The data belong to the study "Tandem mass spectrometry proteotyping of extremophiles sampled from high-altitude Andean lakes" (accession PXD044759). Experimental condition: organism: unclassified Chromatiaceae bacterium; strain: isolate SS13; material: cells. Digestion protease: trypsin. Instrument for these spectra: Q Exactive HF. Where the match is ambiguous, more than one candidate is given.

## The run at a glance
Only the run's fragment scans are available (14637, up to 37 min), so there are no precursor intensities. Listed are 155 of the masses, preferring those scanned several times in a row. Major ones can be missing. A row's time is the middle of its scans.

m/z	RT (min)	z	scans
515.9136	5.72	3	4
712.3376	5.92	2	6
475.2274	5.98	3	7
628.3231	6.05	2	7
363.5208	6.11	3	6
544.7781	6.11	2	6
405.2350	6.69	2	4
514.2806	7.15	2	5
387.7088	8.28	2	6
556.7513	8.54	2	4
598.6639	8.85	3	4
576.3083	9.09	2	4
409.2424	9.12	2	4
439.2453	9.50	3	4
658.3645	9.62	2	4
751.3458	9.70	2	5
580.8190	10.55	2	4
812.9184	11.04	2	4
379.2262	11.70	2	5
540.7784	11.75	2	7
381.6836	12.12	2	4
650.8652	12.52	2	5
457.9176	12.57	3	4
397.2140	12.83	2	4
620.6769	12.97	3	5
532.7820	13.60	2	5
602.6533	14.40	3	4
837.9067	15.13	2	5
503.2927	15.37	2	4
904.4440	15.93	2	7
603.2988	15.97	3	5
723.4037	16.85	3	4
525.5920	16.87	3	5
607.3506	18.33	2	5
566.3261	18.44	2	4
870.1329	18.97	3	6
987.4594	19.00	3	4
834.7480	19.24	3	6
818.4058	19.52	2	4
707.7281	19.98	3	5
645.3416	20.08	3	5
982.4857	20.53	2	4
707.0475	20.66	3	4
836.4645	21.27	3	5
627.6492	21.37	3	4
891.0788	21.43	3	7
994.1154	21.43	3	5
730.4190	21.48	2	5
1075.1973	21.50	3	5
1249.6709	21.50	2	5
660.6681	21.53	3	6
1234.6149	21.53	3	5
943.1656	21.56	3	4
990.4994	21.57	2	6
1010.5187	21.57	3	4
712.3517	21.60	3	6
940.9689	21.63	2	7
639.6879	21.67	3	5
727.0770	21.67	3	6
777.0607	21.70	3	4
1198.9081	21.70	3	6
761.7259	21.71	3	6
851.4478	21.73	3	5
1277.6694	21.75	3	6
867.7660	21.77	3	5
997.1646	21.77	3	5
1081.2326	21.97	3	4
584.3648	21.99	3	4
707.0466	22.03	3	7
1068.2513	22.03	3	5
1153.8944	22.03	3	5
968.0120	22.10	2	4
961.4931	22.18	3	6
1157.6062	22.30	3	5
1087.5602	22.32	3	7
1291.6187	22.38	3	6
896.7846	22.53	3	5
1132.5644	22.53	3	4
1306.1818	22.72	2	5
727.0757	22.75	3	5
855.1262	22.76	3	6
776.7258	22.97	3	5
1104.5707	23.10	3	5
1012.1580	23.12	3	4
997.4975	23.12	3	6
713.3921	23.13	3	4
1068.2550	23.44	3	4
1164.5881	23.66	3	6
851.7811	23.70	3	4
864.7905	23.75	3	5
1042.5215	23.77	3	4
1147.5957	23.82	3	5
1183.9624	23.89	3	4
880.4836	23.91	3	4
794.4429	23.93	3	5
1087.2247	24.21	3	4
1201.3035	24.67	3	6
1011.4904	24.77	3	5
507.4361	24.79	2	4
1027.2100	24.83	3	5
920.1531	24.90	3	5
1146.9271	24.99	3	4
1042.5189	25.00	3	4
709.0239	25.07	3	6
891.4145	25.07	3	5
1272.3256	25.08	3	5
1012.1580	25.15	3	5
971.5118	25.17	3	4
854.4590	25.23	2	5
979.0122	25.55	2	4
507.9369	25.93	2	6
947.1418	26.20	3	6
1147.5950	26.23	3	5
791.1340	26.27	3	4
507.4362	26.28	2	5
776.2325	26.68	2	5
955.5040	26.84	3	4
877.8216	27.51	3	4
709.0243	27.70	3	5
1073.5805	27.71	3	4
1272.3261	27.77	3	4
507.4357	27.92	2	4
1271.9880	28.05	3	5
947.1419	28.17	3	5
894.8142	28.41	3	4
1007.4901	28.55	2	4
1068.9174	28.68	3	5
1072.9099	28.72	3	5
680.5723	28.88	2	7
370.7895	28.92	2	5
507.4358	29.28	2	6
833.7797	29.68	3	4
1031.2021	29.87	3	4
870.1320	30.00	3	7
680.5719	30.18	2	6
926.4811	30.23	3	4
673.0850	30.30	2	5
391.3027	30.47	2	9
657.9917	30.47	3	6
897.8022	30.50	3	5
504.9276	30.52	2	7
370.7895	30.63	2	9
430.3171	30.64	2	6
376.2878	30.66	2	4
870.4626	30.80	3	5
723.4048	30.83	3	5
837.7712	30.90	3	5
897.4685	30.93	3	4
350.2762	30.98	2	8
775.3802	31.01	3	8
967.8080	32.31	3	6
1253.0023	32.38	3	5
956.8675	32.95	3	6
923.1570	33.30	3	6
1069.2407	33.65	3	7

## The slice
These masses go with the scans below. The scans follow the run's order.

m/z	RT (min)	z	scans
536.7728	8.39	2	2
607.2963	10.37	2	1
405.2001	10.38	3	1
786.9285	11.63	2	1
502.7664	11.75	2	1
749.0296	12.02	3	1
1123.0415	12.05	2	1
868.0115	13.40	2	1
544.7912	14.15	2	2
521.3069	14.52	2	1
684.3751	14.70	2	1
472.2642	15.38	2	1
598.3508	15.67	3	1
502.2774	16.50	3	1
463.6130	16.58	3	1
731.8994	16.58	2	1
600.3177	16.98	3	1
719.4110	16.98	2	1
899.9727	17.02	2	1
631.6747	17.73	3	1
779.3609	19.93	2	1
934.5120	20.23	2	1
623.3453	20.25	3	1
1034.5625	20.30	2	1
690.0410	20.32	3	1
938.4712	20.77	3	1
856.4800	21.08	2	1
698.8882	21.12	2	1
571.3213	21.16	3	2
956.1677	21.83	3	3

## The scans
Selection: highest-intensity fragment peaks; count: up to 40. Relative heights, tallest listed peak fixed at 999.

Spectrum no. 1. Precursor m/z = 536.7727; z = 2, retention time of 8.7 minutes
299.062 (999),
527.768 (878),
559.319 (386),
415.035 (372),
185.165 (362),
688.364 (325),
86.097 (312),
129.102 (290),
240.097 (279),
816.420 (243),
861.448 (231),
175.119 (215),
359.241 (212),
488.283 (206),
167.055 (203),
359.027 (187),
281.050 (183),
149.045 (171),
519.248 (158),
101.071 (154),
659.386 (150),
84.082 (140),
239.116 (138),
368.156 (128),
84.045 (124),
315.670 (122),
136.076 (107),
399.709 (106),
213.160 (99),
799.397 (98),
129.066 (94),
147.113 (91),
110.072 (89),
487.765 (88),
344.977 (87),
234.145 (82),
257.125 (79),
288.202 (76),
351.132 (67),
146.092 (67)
Annotation: 175.119 y1 +R | 288.202 y2 +L | 359.241 y3 +A | 488.283 y4 +E | 559.319 y5 +A | 688.364 y6 +E | 816.420 y7 +Q | 257.125 b2 +QQ | 799.397 y7-NH3 | 399.709 y7-H2O^2+ | 239.116 b2-H2O | 240.097 b2-NH3 | 368.156 b3-NH3 | 101.071 a1 | 527.768 p-H2O^2+ | 84.045 E-H2O immonium | 86.097 L/I immonium
Ranking:
* QQQEAEALR (confident)

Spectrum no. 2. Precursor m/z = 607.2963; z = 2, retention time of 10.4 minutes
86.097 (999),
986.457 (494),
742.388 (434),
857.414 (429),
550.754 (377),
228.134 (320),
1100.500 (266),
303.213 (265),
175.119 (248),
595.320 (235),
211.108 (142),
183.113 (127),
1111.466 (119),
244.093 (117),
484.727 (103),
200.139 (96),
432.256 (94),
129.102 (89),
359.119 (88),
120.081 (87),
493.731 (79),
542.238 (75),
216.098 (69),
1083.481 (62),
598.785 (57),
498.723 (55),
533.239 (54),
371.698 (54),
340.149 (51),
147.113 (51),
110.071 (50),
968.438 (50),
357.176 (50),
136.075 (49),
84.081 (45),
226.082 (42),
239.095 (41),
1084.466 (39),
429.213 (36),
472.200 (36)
Annotation: 175.119 y1 +R | 303.213 y2 +K | 432.256 y3 +E | 595.320 y4 +Y | 742.388 y5 +F | 371.698 y5^2+ | 857.414 y6 +D | 429.213 y6^2+ | 986.457 y7 +E | 493.731 y7^2+ | 1100.500 y8 +N | 550.754 y8^2+ | 228.134 b2 +IN | 357.176 b3 +E | 472.200 b4 +D | 968.438 y7-H2O | 484.727 y7-H2O^2+ | 1083.481 y8-NH3 | 542.238 y8-NH3^2+ | 211.108 b2-NH3 | 340.149 b3-NH3 | 200.139 a2 | 598.785 p-NH3^2+ | 216.098 internal NE-CO | 226.082 internal NE-H2O | 244.093 internal NE | 359.119 internal NED | 84.081 K-NH3 immonium | 86.097 L/I immonium | 120.081 F immonium | 136.075 Y immonium
Ranking:
* INEDFYEKR (confident)

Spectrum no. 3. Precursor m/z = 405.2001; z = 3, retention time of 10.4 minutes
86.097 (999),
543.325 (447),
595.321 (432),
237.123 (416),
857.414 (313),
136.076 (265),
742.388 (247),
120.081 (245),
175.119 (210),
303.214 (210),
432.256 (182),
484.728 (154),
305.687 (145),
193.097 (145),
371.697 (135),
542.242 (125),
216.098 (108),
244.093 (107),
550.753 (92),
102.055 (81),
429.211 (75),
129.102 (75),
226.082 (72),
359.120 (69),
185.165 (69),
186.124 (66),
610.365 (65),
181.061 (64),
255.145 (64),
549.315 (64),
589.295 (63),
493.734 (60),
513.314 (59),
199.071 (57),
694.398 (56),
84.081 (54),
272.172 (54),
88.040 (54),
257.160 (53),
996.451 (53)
Same neutral mass as scan 2, in a different charge state and at about the same time. Shared peaks include that scan's y3, y4, y5, y5^2+, y6, y6^2+, y7^2+ and y8^2+.
Annotation: 175.119 y1 +R | 303.214 y2 +K | 432.256 y3 +E | 595.321 y4 +Y | 742.388 y5 +F | 371.697 y5^2+ | 857.414 y6 +D | 429.211 y6^2+ | 493.734 y7^2+ +E | 550.753 y8^2+ +N | 484.728 y7-H2O^2+ | 542.242 y8-NH3^2+ | 216.098 internal NE-CO | 226.082 internal NE-H2O | 244.093 internal NE | 359.120 internal NED | 84.081 K-NH3 immonium | 86.097 L/I immonium | 88.040 D immonium | 102.055 E immonium | 120.081 F immonium | 136.076 Y immonium
Ranking:
* INEDFYEKR (confident)

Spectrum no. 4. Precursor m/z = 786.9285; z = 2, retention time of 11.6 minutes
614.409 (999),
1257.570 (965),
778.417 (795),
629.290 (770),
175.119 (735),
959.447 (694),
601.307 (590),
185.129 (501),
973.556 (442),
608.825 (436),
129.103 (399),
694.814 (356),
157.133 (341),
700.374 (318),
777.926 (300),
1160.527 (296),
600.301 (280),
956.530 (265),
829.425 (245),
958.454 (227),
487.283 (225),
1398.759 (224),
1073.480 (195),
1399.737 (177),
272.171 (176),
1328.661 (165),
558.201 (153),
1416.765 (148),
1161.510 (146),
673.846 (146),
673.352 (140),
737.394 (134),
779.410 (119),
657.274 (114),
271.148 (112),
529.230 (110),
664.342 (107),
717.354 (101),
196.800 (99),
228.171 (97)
Annotation: 175.119 y1 +R | 614.409 y5 | 973.556 y8 +PFD | 487.283 y8^2+ | 608.825 y10^2+ +NE | 673.352 y11^2+ +E | 737.394 y12^2+ +K | 228.171 b2 +VK | 600.301 b5 +ENE | 959.447 b8 +PFD | 956.530 y8-NH3 | 1328.661 y11-NH3 | 664.342 y11-H2O^2+ | 777.926 p-H2O^2+ | 778.417 p-NH3^2+ | 157.133 internal AL-CO | 185.129 internal AL
Ranking:
* VKENEPFDVALRR (confident)

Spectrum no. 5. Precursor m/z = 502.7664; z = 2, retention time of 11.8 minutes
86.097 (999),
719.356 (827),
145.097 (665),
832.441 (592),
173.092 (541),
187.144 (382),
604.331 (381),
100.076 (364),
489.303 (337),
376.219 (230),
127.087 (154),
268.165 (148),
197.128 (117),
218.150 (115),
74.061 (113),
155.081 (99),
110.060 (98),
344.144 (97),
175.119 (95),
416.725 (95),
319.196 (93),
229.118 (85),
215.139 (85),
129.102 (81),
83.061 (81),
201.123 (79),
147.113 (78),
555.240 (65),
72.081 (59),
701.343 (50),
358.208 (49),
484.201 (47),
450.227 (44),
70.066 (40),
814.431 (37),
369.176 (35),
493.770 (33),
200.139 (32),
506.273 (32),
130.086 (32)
Annotation: 147.113 y1 +K | 218.150 y2 +A | 319.196 y3 +T | 376.219 y4 +G | 489.303 y5 +L | 604.331 y6 +D | 832.441 y8 +VE | 416.725 y8^2+ | 173.092 b2 +AT | 129.102 y1-H2O | 130.086 y1-NH3 | 200.139 y2-H2O | 201.123 y2-NH3 | 358.208 y4-H2O | 814.431 y8-H2O | 155.081 b2-H2O | 145.097 a2 | 229.118 internal VE | 344.144 internal VED | 72.081 V immonium | 74.061 T immonium | 86.097 L/I immonium
Ranking:
* ATVEDLGTAK (confident)

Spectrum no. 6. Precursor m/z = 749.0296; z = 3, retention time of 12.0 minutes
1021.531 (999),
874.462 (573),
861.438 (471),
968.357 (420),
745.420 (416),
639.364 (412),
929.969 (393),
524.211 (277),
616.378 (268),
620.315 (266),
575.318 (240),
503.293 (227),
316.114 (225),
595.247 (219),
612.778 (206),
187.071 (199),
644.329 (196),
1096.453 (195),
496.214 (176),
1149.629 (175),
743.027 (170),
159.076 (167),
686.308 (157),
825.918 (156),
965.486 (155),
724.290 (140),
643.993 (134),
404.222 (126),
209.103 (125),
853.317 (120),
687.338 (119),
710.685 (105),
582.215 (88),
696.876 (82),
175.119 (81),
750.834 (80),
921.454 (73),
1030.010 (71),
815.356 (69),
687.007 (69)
Annotation: 175.119 y1 +R | 404.222 y3 +QT | 503.293 y4 +V | 616.378 y5 +L | 745.420 y6 +E | 874.462 y7 +E | 1021.531 y8 +F | 1149.629 y9 +K | 575.318 y9^2+ | 639.364 y10^2+ +K | 696.876 y11^2+ +D | 825.918 y13^2+ +EE | 861.438 y14^2+ +A | 929.969 y15^2+ +H | 965.486 y16^2+ +A | 643.993 y16^3+ | 1030.010 y17^2+ +E | 687.007 y17^3+ | 710.685 y18^3+ +A | 187.071 b2 +DA | 316.114 b3 +E | 524.211 b5 +AH | 595.247 b6 +A | 724.290 b7 +E | 968.357 b9 +ED | 1096.453 b10 +K | 612.778 b11^2+ +K | 686.308 b12^2+ +F | 750.834 b13^2+ +E | 815.356 b14^2+ +E | 921.454 y15-NH3^2+ | 159.076 a2 | 496.214 a5 | 743.027 p-H2O^3+ | 209.103 internal AH | 644.329 y16^3+ isotope | 687.338 y17^3+ isotope
Ranking:
* DAEAHAEEDKKFEELVQTR (confident)

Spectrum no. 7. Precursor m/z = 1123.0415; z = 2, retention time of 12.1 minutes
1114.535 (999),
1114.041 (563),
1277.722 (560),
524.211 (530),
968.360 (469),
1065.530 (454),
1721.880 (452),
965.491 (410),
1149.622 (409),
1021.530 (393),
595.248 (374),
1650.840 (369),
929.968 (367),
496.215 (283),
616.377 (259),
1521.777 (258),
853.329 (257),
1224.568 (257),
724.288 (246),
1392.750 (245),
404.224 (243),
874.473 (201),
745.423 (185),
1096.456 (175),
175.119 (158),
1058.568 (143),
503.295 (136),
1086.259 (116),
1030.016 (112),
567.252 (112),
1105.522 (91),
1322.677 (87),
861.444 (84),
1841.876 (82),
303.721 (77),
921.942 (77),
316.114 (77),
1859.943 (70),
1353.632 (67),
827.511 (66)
Same neutral mass as scan 6, at another charge and at about the same time. Shared peaks include that scan's y6, y7, y8, y9, y14^2+, y15^2+, y16^2+ and y17^2+.
Annotation: 175.119 y1 +R | 404.224 y3 +QT | 503.295 y4 +V | 616.377 y5 +L | 745.423 y6 +E | 874.473 y7 +E | 1021.530 y8 +F | 1149.622 y9 +K | 1277.722 y10 +K | 1392.750 y11 +D | 1521.777 y12 +E | 1650.840 y13 +E | 1721.880 y14 +A | 861.444 y14^2+ | 929.968 y15^2+ +H | 965.491 y16^2+ +A | 1030.016 y17^2+ +E | 1065.530 y18^2+ +A | 316.114 b3 +DAE | 524.211 b5 +AH | 595.248 b6 +A | 724.288 b7 +E | 853.329 b8 +E | 968.360 b9 +D | 1096.456 b10 +K | 1224.568 b11 +K | 1841.876 b16 | 496.215 a5 | 567.252 a6 | 1114.041 p-H2O^2+ | 1114.535 p-NH3^2+
Ranking:
* DAEAHAEEDKKFEELVQTR (confident)

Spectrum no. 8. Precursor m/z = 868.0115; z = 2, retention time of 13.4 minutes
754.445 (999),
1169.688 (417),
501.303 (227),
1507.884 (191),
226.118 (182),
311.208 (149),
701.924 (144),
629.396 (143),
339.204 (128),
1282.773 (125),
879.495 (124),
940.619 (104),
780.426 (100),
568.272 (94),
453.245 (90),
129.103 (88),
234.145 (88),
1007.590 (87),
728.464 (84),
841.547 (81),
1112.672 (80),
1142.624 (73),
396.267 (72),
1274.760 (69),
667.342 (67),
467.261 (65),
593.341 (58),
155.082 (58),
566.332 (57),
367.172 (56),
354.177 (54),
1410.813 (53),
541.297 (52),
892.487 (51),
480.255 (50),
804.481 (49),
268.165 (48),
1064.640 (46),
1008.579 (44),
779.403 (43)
Annotation: 234.145 y2 +KS | 501.303 y5 +PAV | 629.396 y6 +K | 728.464 y7 +V | 841.547 y8 +I | 940.619 y9 +V | 1112.672 y11 +GD | 1169.688 y12 +G | 1282.773 y13 +I | 1507.884 y16 +PGA | 754.445 y16^2+ | 453.245 b6 | 566.332 b7 +I | 155.082 internal PG | 226.118 internal PGA | 268.165 internal AVP | 339.204 internal PGAI
Ranking:
* GAVPGAIGGDVIVKPAVKS (confident)

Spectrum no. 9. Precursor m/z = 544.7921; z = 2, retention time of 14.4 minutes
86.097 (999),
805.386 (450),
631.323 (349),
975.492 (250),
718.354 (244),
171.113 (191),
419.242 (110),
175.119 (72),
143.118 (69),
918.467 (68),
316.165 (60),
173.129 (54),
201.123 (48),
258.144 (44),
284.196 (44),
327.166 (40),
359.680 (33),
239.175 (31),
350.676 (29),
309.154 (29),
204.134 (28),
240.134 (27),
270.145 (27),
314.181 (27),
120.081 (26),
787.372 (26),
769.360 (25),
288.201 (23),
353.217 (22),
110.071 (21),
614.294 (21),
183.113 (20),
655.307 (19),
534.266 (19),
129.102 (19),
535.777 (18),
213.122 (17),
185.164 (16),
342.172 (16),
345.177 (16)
Annotation: 175.119 y1 +R | 288.201 y2 +I | 419.242 y3 +M | 534.266 y4 +D | 631.323 y5 +P | 316.165 y5^2+ | 718.354 y6 +S | 359.680 y6^2+ | 805.386 y7 +S | 918.467 y8 +L | 975.492 y9 +G | 171.113 b2 +IG | 284.196 b3 +L | 614.294 y5-NH3 | 350.676 y6-H2O^2+ | 787.372 y7-H2O | 353.217 b4-H2O | 143.118 a2 | 173.129 internal LS-CO | 183.113 internal LS-H2O | 201.123 internal LS | 240.134 internal GLS-H2O | 258.144 internal GLS | 345.177 internal GLSS | 86.097 L/I immonium
Ranking:
* IGLSSPDMIR (confident)

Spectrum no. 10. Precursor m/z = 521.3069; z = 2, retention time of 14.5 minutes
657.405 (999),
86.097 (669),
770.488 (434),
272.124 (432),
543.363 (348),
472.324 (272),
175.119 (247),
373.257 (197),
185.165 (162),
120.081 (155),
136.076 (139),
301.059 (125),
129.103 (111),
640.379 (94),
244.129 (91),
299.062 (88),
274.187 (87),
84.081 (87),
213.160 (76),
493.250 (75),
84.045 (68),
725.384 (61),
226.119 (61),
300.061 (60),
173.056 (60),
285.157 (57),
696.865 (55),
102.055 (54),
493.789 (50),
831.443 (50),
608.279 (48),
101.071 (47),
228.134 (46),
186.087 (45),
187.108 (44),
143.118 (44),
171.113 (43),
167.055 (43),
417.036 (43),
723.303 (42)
Annotation: 175.119 y1 +R | 274.187 y2 +V | 373.257 y3 +V | 472.324 y4 +V | 543.363 y5 +A | 657.405 y6 +N | 770.488 y7 +L | 173.056 b2 +GD | 272.124 b3 +V | 640.379 y6-NH3 | 244.129 a3 | 143.118 internal AV-CO | 171.113 internal AV | 185.165 internal VL-CO | 186.087 internal NA | 213.160 internal VL | 228.134 internal LN | 285.157 internal NAV | 86.097 L/I immonium
Ranking:
* GDVLNAVVVR (confident)

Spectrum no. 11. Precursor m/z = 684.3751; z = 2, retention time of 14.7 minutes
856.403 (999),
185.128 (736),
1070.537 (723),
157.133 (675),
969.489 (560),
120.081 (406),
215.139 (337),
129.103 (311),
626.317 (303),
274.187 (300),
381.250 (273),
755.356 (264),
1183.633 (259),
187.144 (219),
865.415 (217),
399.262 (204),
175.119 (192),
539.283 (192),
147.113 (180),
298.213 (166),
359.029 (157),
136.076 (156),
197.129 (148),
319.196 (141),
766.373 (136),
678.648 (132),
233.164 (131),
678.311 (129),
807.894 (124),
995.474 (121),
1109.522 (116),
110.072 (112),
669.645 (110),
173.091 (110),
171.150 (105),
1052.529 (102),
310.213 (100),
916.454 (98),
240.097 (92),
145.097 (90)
Annotation: 147.113 y1 +K | 319.196 y3 +TA | 539.283 y5 +GY | 626.317 y6 +S | 755.356 y7 +E | 856.403 y8 +T | 969.489 y9 +L | 1070.537 y10 +T | 1183.633 y11 +I | 185.128 b2 +AI | 298.213 b3 +I | 399.262 b4 +T | 129.103 y1-H2O | 1052.529 y10-H2O | 381.250 b4-H2O | 157.133 a2 | 145.097 internal TA-CO | 173.091 internal TA | 187.144 internal IT-CO | 197.129 internal IT-H2O | 215.139 internal IT | 136.076 Y immonium
Ranking:
* AIITLTESGYTAK (confident)

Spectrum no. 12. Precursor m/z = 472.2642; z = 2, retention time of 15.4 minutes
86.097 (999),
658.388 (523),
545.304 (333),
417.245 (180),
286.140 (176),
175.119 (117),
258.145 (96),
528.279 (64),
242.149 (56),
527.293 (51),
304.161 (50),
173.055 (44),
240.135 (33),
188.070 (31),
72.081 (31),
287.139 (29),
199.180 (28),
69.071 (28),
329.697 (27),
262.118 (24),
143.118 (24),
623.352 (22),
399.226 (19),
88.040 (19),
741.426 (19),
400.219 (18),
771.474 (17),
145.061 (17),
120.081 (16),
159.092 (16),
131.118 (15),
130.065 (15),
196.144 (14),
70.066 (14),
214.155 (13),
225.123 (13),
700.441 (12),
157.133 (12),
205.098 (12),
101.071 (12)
Annotation: 175.119 y1 +R | 304.161 y2 +E | 417.245 y3 +L | 545.304 y4 +Q | 658.388 y5 +L | 329.697 y5^2+ | 771.474 y6 +I | 173.055 b2 +DG | 286.140 b3 +I | 399.226 b4 +L | 400.219 y3-NH3 | 527.293 y4-H2O | 528.279 y4-NH3 | 88.040 a1 | 145.061 a2 | 258.145 a3 | 214.155 internal LQ-CO | 242.149 internal LQ | 86.097 L/I immonium | 101.071 Q immonium
Ranking:
* DGILQLER (confident)

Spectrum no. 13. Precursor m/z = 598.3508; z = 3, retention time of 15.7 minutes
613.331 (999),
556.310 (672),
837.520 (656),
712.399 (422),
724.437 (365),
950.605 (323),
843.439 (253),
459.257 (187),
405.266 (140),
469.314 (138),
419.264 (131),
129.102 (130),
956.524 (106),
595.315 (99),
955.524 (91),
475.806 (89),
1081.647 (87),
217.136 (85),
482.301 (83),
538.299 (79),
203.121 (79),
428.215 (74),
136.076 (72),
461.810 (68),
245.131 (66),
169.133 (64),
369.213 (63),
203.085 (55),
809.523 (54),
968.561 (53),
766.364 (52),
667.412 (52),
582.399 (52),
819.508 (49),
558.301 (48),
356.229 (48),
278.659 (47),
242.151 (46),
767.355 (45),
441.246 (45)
Annotation: 459.257 y5 | 556.310 y6 +P | 278.659 y6^2+ | 613.331 y7 +G | 712.399 y8 +V | 843.439 y9 +M | 956.524 y10 +L | 356.229 b4 | 469.314 b5 +I | 667.412 b7 +PT | 724.437 b8 +G | 837.520 b9 +I | 419.264 b9^2+ | 950.605 b10 +L | 475.806 b10^2+ | 1081.647 b11 +M | 129.102 y1-H2O | 441.246 y5-H2O | 538.299 y6-H2O | 595.315 y7-H2O | 819.508 b9-H2O | 809.523 a9 | 217.136 internal LM-CO | 245.131 internal LM | 369.213 internal IPTG | 482.301 internal PTGIL
Ranking:
* LGGKIPTGILMVGPPGTGK (confident)

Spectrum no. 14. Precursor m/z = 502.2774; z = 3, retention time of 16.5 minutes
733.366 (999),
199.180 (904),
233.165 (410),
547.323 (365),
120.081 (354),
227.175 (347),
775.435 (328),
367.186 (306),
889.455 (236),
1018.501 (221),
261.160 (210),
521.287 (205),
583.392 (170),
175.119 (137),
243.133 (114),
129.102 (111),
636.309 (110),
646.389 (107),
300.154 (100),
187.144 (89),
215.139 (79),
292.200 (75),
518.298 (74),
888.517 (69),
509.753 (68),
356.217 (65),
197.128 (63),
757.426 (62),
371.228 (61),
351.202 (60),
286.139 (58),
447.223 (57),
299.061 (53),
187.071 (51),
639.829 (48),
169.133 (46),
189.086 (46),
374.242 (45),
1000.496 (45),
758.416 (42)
Annotation: 175.119 y1 +R | 521.287 y4 +MSK | 636.309 y5 +D | 733.366 y6 +P | 367.186 y6^2+ | 889.455 y8 +GV | 1018.501 y9 +E | 509.753 y9^2+ | 639.829 y11^2+ +FL | 227.175 b2 +II | 374.242 b3 +F | 1000.496 y9-H2O | 199.180 a2 | 169.133 internal VP-CO | 187.071 internal EG | 197.128 internal VP | 215.139 internal LE-CO | 233.165 internal IF-CO | 243.133 internal LE | 261.160 internal IF | 286.139 internal EGV | 300.154 internal LEG | 447.223 internal FLEG | 120.081 F immonium
Ranking:
* IIFLEGVPDMSKR (confident)

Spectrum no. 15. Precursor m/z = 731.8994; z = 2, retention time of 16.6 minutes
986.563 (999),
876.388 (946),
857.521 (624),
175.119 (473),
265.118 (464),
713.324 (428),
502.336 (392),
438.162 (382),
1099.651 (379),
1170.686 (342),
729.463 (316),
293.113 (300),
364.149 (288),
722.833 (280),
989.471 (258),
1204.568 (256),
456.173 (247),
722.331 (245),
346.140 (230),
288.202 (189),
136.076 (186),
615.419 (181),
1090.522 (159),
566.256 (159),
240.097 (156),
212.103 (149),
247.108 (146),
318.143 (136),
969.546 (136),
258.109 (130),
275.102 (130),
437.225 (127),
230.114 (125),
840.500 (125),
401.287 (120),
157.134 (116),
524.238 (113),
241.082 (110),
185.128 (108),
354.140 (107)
Annotation: 175.119 y1 +R | 288.202 y2 +I | 401.287 y3 +I | 502.336 y4 +T | 615.419 y5 +I | 729.463 y6 +N | 857.521 y7 +Q | 986.563 y8 +E | 1099.651 y9 +L | 1170.686 y10 +A | 293.113 b2 +EY | 364.149 b3 +A | 840.500 y7-NH3 | 969.546 y8-NH3 | 275.102 b2-H2O | 346.140 b3-H2O | 265.118 a2 | 157.134 internal AL-CO | 185.128 internal AL | 230.114 internal EQ-CO | 240.097 internal EQ-H2O | 258.109 internal EQ | 136.076 Y immonium
Ranking:
* EYALEQNITIIR (confident)

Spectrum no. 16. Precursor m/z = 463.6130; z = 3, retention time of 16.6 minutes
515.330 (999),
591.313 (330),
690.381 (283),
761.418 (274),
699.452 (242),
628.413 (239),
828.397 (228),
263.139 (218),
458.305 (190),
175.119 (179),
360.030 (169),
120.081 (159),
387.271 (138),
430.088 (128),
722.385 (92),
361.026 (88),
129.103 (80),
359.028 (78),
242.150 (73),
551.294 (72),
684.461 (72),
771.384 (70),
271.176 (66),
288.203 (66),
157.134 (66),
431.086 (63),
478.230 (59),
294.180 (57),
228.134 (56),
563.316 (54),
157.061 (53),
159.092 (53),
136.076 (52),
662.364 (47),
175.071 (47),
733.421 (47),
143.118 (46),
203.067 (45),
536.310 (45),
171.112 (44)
Annotation: 175.119 y1 +R | 288.203 y2 +I | 387.271 y3 +V | 458.305 y4 +A | 515.330 y5 +G | 628.413 y6 +L | 699.452 y7 +A | 690.381 b6 | 761.418 b7 +A | 271.176 y2-NH3 | 733.421 a7 | 143.118 internal GI-CO | 171.112 internal GI | 228.134 internal GAV | 242.150 internal ALG | 136.076 Y immonium
Ranking:
* KYDGIIALGAVIR (confident)

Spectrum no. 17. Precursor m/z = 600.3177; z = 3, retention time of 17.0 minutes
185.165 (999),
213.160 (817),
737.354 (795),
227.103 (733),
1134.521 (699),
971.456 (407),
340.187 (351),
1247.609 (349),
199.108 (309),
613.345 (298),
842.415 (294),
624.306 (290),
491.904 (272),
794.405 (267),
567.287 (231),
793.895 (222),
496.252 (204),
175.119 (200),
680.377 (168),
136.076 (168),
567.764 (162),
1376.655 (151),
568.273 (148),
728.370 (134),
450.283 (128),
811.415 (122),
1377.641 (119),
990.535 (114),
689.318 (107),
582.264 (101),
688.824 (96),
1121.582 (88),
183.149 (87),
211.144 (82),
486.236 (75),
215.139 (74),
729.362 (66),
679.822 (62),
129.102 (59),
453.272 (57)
Annotation: 175.119 y1 +R | 450.283 y3 +FK | 613.345 y4 +Y | 728.370 y5 +N(+0.98) | 842.415 y6 +N | 971.456 y7 +E | 486.236 y7^2+ | 1134.521 y8 +Y | 567.764 y8^2+ | 1247.609 y9 +I | 624.306 y9^2+ | 1376.655 y10 +E | 688.824 y10^2+ | 737.354 y11^2+ +P | 491.904 y11^3+ | 793.895 y12^2+ +L | 213.160 b2 +LV | 679.822 y10-H2O^2+ | 185.165 a2 | 183.149 internal LP-CO | 199.108 internal PE-CO | 211.144 internal LP | 227.103 internal PE | 340.187 internal LPE | 453.272 internal LPEI | 136.076 Y immonium
Ranking:
* LVLPEIYENN(+0.98)YFKR (probable)

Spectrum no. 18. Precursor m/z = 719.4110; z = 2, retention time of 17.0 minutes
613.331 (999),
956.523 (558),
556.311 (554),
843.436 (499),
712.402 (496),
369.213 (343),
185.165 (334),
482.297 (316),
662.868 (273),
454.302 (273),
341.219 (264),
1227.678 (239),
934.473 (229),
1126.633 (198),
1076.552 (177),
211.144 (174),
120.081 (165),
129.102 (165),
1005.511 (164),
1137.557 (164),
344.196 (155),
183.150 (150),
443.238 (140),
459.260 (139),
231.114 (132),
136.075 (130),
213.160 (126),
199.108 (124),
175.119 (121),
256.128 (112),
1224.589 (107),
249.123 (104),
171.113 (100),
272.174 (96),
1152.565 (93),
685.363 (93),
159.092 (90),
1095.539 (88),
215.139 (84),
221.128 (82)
Against scan 13, the neutral mass is about 355.22 Da lighter. The peaks in common include scan 13's y5, y6, y7, y8, y9 and y10. Shifted by that mass: scan 13's b8 to 369.213 (b4 here), b9 to 482.297 (b5 here).
Annotation: 459.260 y5 | 556.311 y6 +P | 613.331 y7 +G | 712.402 y8 +V | 843.436 y9 +M | 956.523 y10 +L | 1126.633 y12 +GI | 1227.678 y13 +T | 662.868 y14^2+ +P | 211.144 b2 +IP | 369.213 b4 +TG | 482.297 b5 +I | 129.102 y1-H2O | 344.196 y4-H2O | 183.150 a2 | 341.219 a4 | 454.302 a5 | 171.113 internal GI | 199.108 internal PT | 256.128 internal PTG
Ranking:
* IPTGILMVGPPGTGK (confident)

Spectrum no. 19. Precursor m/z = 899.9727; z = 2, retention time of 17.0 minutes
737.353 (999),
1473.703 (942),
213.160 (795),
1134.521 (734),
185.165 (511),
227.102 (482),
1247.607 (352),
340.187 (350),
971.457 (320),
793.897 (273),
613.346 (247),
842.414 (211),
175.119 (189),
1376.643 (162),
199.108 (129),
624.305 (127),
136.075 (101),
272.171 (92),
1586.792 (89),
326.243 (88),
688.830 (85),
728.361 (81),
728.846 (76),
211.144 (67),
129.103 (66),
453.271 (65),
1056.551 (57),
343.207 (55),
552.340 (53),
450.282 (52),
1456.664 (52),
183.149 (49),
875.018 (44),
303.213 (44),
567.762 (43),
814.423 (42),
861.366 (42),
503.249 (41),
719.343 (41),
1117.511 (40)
Same neutral mass as scan 17, in a different charge state and at about the same time. Recurring here: scan 17's y8, y8^2+, y9, y9^2+, y10, y10^2+, y11^2+ and y12^2+.
Annotation: 175.119 y1 +R | 303.213 y2 +K | 450.282 y3 +F | 613.346 y4 +Y | 842.414 y6 +NN(+0.98) | 971.457 y7 +E | 1134.521 y8 +Y | 567.762 y8^2+ | 1247.607 y9 +I | 624.305 y9^2+ | 1376.643 y10 +E | 688.830 y10^2+ | 1473.703 y11 +P | 737.353 y11^2+ | 1586.792 y12 +L | 793.897 y12^2+ | 213.160 b2 +LV | 326.243 b3 +L | 552.340 b5 +PE | 1456.664 y11-NH3 | 728.846 y11-NH3^2+ | 185.165 a2 | 183.149 internal LP-CO | 199.108 internal PE-CO | 211.144 internal LP | 227.102 internal PE | 340.187 internal LPE | 453.271 internal LPEI | 503.249 internal PEIY | 136.075 Y immonium
Ranking:
* LVLPEIYENN(+0.98)YFKR (probable)
* LVLPEIYEN(+0.98)NYFKR (unlikely)
Positional isomers that this scan does not fully resolve.

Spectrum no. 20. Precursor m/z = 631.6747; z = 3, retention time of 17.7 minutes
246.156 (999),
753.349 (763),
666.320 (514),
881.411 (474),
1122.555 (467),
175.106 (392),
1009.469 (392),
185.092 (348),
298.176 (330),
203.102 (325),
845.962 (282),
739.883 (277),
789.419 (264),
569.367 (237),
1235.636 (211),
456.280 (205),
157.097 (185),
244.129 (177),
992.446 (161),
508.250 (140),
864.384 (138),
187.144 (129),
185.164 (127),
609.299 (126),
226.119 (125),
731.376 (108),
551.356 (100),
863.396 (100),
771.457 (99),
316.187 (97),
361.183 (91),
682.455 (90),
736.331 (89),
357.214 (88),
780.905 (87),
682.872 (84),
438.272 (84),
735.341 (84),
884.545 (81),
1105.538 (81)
Annotation: 246.156 y2 +AR | 361.183 y3 +D | 508.250 y4 +F | 609.299 y5 +T | 666.320 y6 +G | 753.349 y7 +S | 881.411 y8 +Q | 1009.469 y9 +Q | 1122.555 y10 +L | 1235.636 y11 +L | 739.883 y13^2+ +DK | 789.419 y14^2+ +V | 845.962 y15^2+ +L | 203.102 b2 +TT | 316.187 b3 +L | 771.457 b7 | 884.545 b8 +L | 735.341 y7-H2O | 736.331 y7-NH3 | 863.396 y8-H2O | 864.384 y8-NH3 | 992.446 y9-NH3 | 731.376 y13-NH3^2+ | 780.905 y14-NH3^2+ | 185.092 b2-H2O | 298.176 b3-H2O | 175.106 a2 | 244.129 internal DK | 357.214 internal DKL | 456.280 internal LVDK
Ranking:
* TTLVDKLLQQSGTFDAR (confident)

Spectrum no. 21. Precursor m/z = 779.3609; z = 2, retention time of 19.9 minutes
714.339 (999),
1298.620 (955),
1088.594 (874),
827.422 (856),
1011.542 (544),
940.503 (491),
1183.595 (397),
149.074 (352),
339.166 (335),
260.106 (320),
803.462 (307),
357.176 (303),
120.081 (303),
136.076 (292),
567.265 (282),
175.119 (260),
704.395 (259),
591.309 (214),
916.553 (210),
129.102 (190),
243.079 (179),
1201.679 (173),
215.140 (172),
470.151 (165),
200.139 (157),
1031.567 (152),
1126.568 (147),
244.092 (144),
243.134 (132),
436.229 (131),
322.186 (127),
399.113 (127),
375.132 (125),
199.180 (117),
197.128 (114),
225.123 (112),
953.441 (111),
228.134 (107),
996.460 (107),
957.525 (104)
Annotation: 175.119 y1 +R | 322.186 y2 +F | 436.229 y3 +N | 567.265 y4 +M | 714.339 y5 +F | 827.422 y6 +I | 940.503 y7 +L | 1011.542 y8 +A | 1126.568 y9 +D | 1183.595 y10 +G | 1298.620 y11 +D | 260.106 b2 +MQ | 375.132 b3 +D | 243.079 b2-NH3 | 244.092 internal QD | 357.176 internal GDAL | 120.081 F immonium
Ranking:
* MQDGDALIFMNFR (confident)

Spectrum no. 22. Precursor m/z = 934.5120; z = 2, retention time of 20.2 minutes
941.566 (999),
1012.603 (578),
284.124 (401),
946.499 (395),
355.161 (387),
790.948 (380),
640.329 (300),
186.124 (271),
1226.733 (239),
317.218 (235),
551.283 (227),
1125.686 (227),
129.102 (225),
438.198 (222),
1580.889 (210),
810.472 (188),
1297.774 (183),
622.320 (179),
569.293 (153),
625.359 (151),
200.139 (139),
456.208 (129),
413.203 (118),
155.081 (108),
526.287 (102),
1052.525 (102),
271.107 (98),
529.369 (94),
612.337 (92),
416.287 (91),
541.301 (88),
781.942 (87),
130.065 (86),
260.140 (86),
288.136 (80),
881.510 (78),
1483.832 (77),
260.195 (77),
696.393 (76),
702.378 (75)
Annotation: 260.195 y2 +KI | 317.218 y3 +G | 416.287 y4 +V | 529.369 y5 +L | 941.566 y9 | 1012.603 y10 +A | 1125.686 y11 +L | 1226.733 y12 +T | 1297.774 y13 +A | 1483.832 y15 +GE | 1580.889 y16 +P | 790.948 y16^2+ | 288.136 b2 +WT | 781.942 y16-H2O^2+ | 260.140 a2 | 155.081 internal PG | 186.124 internal GK | 284.124 internal PGE | 355.161 internal PGEA | 413.203 internal PSLD | 456.208 internal PGEAT | 526.287 internal PSLDL | 569.293 internal PGEATL | 625.359 internal PSLDLV
Ranking:
* WTPGEATLAPSLDLVGKI (confident)

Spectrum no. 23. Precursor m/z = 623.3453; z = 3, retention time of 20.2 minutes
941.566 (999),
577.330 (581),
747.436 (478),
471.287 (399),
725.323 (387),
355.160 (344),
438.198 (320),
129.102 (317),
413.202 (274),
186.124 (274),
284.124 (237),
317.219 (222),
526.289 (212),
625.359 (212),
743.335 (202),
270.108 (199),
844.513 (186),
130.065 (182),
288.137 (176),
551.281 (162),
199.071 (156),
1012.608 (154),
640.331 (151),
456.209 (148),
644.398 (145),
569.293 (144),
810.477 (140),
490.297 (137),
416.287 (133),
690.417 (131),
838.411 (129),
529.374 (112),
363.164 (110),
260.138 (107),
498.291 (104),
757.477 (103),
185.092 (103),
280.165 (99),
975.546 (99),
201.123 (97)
Same neutral mass as scan 22, at another charge and at about the same time. Shared peaks include that scan's b2, y3, y4, y5, y9 and y10.
Annotation: 317.219 y3 +GKI | 416.287 y4 +V | 529.374 y5 +L | 644.398 y6 +D | 757.477 y7 +L | 844.513 y8 +S | 941.566 y9 +P | 471.287 y9^2+ | 1012.608 y10 +A | 288.137 b2 +WT | 743.335 b7 | 498.291 y10-NH3^2+ | 725.323 b7-H2O | 838.411 b8-H2O | 260.138 a2 | 185.092 internal PS | 186.124 internal GK | 201.123 internal SL | 284.124 internal PGE | 355.160 internal PGEA | 413.202 internal PSLD | 456.209 internal PGEAT | 526.289 internal PSLDL | 569.293 internal PGEATL | 625.359 internal PSLDLV
Ranking:
* WTPGEATLAPSLDLVGKI (confident)

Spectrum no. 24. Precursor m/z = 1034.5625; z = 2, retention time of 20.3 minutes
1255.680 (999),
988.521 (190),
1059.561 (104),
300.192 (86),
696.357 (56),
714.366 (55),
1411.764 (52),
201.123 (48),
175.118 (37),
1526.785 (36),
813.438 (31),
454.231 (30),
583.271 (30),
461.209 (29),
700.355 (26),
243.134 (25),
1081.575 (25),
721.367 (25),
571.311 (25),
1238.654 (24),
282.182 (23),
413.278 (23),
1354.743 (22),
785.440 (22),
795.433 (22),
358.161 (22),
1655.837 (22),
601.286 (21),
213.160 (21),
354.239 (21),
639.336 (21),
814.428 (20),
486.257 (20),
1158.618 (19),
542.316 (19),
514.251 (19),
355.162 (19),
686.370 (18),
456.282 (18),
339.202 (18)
Annotation: 175.118 y1 +R | 461.209 y4 +GND | 721.367 y6 +FI | 988.521 y9 +PGL | 1059.561 y10 +A | 1158.618 y11 +V | 1255.680 y12 +P | 1354.743 y13 +V | 1411.764 y14 +G | 1526.785 y15 +D | 1655.837 y16 +E | 201.123 b2 +SL | 300.192 b3 +V | 413.278 b4 +L | 542.316 b5 +E | 714.366 b7 +DG | 813.438 b8 +V | 571.311 y11-NH3^2+ | 1238.654 y12-NH3 | 282.182 b3-H2O | 639.336 b6-H2O | 696.357 b7-H2O | 795.433 b8-H2O | 686.370 a7 | 785.440 a8 | 213.160 internal LV | 243.134 internal LE | 339.202 internal APGL | 358.161 internal LED
Ranking:
* SLVLEDGVPVAPGLFIGNDR (confident)

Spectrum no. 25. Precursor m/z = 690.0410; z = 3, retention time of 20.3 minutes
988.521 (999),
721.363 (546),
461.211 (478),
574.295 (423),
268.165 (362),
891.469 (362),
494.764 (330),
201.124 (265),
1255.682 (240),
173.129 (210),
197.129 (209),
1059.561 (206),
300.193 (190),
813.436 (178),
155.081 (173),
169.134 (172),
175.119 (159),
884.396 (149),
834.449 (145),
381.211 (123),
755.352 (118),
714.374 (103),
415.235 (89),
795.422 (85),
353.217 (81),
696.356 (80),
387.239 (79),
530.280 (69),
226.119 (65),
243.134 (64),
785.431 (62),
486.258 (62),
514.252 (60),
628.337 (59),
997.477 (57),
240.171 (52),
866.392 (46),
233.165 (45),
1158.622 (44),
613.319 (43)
The same neutral mass as scan 24, at another charge and at about the same time. Shared peaks include scan 24's b8, y1, y4, y6, y9, y10, y11 and y12.
Annotation: 175.119 y1 +R | 461.211 y4 +GND | 574.295 y5 +I | 721.363 y6 +F | 834.449 y7 +L | 891.469 y8 +G | 988.521 y9 +P | 494.764 y9^2+ | 1059.561 y10 +A | 530.280 y10^2+ | 1158.622 y11 +V | 1255.682 y12 +P | 628.337 y12^2+ | 201.124 b2 +SL | 300.193 b3 +V | 714.374 b7 | 813.436 b8 +V | 696.356 b7-H2O | 795.422 b8-H2O | 173.129 a2 | 155.081 internal PG | 169.134 internal VP-CO | 197.129 internal VP | 226.119 internal APG | 243.134 internal LE | 268.165 internal PVA | 353.217 internal GVPV | 415.235 internal PGLF
Ranking:
* SLVLEDGVPVAPGLFIGNDR (confident)

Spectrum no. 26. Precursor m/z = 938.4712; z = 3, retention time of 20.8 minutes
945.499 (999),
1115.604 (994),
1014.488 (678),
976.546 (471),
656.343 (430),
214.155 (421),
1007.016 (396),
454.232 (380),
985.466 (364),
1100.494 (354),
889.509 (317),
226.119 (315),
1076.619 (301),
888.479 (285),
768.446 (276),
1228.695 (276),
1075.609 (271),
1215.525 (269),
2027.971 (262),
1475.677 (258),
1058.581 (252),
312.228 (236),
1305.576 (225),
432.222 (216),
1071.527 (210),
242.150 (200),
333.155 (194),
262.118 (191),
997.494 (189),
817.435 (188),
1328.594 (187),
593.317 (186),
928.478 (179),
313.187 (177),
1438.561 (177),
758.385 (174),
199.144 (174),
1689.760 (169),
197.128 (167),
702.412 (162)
Annotation: 985.466 y8 | 1100.494 y9 +N(+0.98) | 1215.525 y10 +D | 1328.594 y11 +L | 1475.677 y12 +F | 1689.760 y14 +DV | 2027.971 y17 +PQI | 1014.488 y17^2+ | 242.150 b2 +QI | 313.187 b3 +A | 656.343 b6-NH3 | 768.446 b7-H2O | 214.155 a2 | 333.155 internal AFN | 432.222 internal AFNV | 454.232 internal PQID
Ranking:
* QIAFNVIPQIDVFLDN(+0.98)GYTKEEMK (probable)

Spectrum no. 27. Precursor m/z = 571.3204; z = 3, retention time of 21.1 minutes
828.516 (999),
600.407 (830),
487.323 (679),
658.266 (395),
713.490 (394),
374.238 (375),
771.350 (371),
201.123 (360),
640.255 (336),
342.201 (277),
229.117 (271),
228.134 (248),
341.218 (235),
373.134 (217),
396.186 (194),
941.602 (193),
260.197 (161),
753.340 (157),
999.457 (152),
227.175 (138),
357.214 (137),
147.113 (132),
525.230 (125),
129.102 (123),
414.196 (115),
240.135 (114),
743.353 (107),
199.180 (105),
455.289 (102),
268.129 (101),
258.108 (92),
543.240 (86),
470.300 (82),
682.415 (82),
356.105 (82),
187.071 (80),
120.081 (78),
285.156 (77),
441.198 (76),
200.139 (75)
Annotation: 147.113 y1 +K | 260.197 y2 +L | 374.238 y3 +N | 487.323 y4 +L | 600.407 y5 +L | 713.490 y6 +I | 828.516 y7 +D | 941.602 y8 +I | 187.071 b2 +EG | 414.196 b4 +VQ | 543.240 b5 +E | 658.266 b6 +D | 771.350 b7 +I | 999.457 b9 +ID | 129.102 y1-H2O | 357.214 y3-NH3 | 470.300 y4-NH3 | 268.129 b3-H2O | 396.186 b4-H2O | 525.230 b5-H2O | 640.255 b6-H2O | 753.340 b7-H2O | 743.353 a7 | 199.180 internal II-CO | 200.139 internal VQ-CO | 201.123 internal DI-CO | 227.175 internal II | 228.134 internal VQ | 229.117 internal DI | 258.108 internal QE | 285.156 internal GVQ | 341.218 internal LLN | 342.201 internal DII | 373.134 internal QED
Ranking:
* EGVQEDIIDILLNLK (confident)

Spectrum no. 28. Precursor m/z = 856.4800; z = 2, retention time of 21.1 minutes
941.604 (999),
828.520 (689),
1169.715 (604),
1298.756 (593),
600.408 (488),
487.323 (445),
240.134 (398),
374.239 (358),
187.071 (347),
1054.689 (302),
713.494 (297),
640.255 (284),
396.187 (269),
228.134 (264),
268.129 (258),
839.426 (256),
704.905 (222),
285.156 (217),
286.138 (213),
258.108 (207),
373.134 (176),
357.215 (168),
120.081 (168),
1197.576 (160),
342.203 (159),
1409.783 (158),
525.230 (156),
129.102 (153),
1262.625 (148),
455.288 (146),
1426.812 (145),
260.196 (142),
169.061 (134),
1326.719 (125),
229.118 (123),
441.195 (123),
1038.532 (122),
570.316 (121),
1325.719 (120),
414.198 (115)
Same neutral mass as scan 27, at another charge and at about the same time. The peaks in common include scan 27's b4, y2, y3, y4, y5, y6, y7 and y8.
Annotation: 260.196 y2 +LK | 374.239 y3 +N | 487.323 y4 +L | 600.408 y5 +L | 713.494 y6 +I | 828.520 y7 +D | 941.604 y8 +I | 1054.689 y9 +I | 1169.715 y10 +D | 1298.756 y11 +E | 1426.812 y12 +Q | 187.071 b2 +EG | 286.138 b3 +V | 414.198 b4 +Q | 129.102 y1-H2O | 357.215 y3-NH3 | 1409.783 y12-NH3 | 704.905 y12-H2O^2+ | 169.061 b2-H2O | 268.129 b3-H2O | 396.187 b4-H2O | 525.230 b5-H2O | 640.255 b6-H2O | 228.134 internal VQ | 229.118 internal DI | 258.108 internal QE | 285.156 internal GVQ | 342.203 internal DII | 373.134 internal QED | 455.288 internal IIDI
Ranking:
* EGVQEDIIDILLNLK (confident)

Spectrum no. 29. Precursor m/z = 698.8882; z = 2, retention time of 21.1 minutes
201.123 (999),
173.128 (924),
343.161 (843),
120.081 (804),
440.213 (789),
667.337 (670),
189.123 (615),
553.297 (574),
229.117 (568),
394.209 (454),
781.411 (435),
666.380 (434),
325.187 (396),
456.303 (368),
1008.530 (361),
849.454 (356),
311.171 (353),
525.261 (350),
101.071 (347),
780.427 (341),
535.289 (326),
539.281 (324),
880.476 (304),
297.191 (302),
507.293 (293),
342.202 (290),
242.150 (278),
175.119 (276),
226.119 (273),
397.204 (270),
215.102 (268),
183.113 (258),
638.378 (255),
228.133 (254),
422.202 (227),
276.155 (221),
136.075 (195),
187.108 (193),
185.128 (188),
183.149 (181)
Annotation: 189.123 y2 +LG | 276.155 y3 +S | 229.117 b2 +LD | 342.202 b3 +L | 666.380 b7 | 781.411 b8 +D | 880.476 b9 +V | 1008.530 b10 +Q | 201.123 a2 | 226.119 internal PAG | 228.133 internal AGV | 325.187 internal PAGV | 343.161 internal DVQ | 440.213 internal PAGVD | 539.281 internal PAGVDV | 101.071 Q immonium
Ranking:
* LDLPAGVDVQISLG (confident)

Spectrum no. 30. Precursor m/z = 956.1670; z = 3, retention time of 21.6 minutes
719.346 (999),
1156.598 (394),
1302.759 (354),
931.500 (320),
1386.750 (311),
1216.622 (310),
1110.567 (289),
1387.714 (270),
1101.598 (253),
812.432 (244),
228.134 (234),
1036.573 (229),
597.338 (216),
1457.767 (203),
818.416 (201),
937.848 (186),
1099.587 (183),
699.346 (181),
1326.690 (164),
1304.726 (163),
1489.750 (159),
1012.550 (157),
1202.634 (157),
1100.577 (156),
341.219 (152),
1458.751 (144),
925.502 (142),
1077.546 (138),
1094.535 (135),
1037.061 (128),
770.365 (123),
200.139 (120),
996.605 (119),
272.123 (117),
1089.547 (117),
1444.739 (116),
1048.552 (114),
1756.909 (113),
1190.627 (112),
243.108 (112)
Annotation: 699.346 y5 | 812.432 y6 +L | 925.502 y7 +L | 1012.550 y8 +S | 1099.587 y9 +S | 1156.598 y10 +G | 1326.690 y12 +GI | 1489.750 y13 +Y | 1756.909 y16 +PAV | 243.108 b2 +NQ | 770.365 b7 | 1110.567 b10 +LNI | 228.134 internal GIG | 341.219 internal LNI
Ranking:
* NQIGPMELNIPAVYGIGSSLLYFVDR (probable)

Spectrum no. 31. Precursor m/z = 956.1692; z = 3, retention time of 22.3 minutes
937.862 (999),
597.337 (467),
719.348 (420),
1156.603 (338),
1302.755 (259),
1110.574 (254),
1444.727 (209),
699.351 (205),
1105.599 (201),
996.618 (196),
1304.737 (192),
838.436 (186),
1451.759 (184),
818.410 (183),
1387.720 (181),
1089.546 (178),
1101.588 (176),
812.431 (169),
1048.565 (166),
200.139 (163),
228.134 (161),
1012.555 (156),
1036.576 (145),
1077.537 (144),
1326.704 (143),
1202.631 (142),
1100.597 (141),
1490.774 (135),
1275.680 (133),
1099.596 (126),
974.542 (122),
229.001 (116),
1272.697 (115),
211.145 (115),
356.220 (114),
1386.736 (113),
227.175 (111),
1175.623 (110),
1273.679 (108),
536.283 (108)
The same precursor as scan 30. The peaks in common include that scan's b10, y5, y6, y8, y9, y10 and y12.
Annotation: 536.283 y4 | 699.351 y5 +Y | 812.431 y6 +L | 1012.555 y8 +SL | 1099.596 y9 +S | 1156.603 y10 +G | 1326.704 y12 +GI | 1110.574 b10 | 1100.597 y9 isotope
Ranking:
* NQIGPMELNIPAVYGIGSSLLYFVDR (probable)

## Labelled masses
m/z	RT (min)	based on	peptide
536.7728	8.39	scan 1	QQQEAEALR
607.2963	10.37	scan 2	INEDFYEKR
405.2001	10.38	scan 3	INEDFYEKR
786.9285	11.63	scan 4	VKENEPFDVALRR
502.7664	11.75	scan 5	ATVEDLGTAK
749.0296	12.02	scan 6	DAEAHAEEDKKFEELVQTR
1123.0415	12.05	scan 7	DAEAHAEEDKKFEELVQTR
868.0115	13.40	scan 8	GAVPGAIGGDVIVKPAVKS
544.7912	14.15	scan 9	IGLSSPDMIR
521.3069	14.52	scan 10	GDVLNAVVVR
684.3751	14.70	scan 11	AIITLTESGYTAK
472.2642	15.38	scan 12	DGILQLER
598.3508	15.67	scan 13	LGGKIPTGILMVGPPGTGK
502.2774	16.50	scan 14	IIFLEGVPDMSKR
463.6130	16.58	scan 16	KYDGIIALGAVIR
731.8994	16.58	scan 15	EYALEQNITIIR
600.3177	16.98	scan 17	LVLPEIYENN(+0.98)YFKR
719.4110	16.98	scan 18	IPTGILMVGPPGTGK
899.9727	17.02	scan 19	LVLPEIYENN(+0.98)YFKR (site uncertain)
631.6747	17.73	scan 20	TTLVDKLLQQSGTFDAR
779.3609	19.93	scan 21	MQDGDALIFMNFR
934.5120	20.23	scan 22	WTPGEATLAPSLDLVGKI
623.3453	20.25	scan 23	WTPGEATLAPSLDLVGKI
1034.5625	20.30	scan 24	SLVLEDGVPVAPGLFIGNDR
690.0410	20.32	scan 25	SLVLEDGVPVAPGLFIGNDR
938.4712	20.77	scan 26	QIAFNVIPQIDVFLDN(+0.98)GYTKEEMK
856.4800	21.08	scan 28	EGVQEDIIDILLNLK
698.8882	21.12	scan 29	LDLPAGVDVQISLG
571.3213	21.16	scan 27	EGVQEDIIDILLNLK
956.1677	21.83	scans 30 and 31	NQIGPMELNIPAVYGIGSSLLYFVDR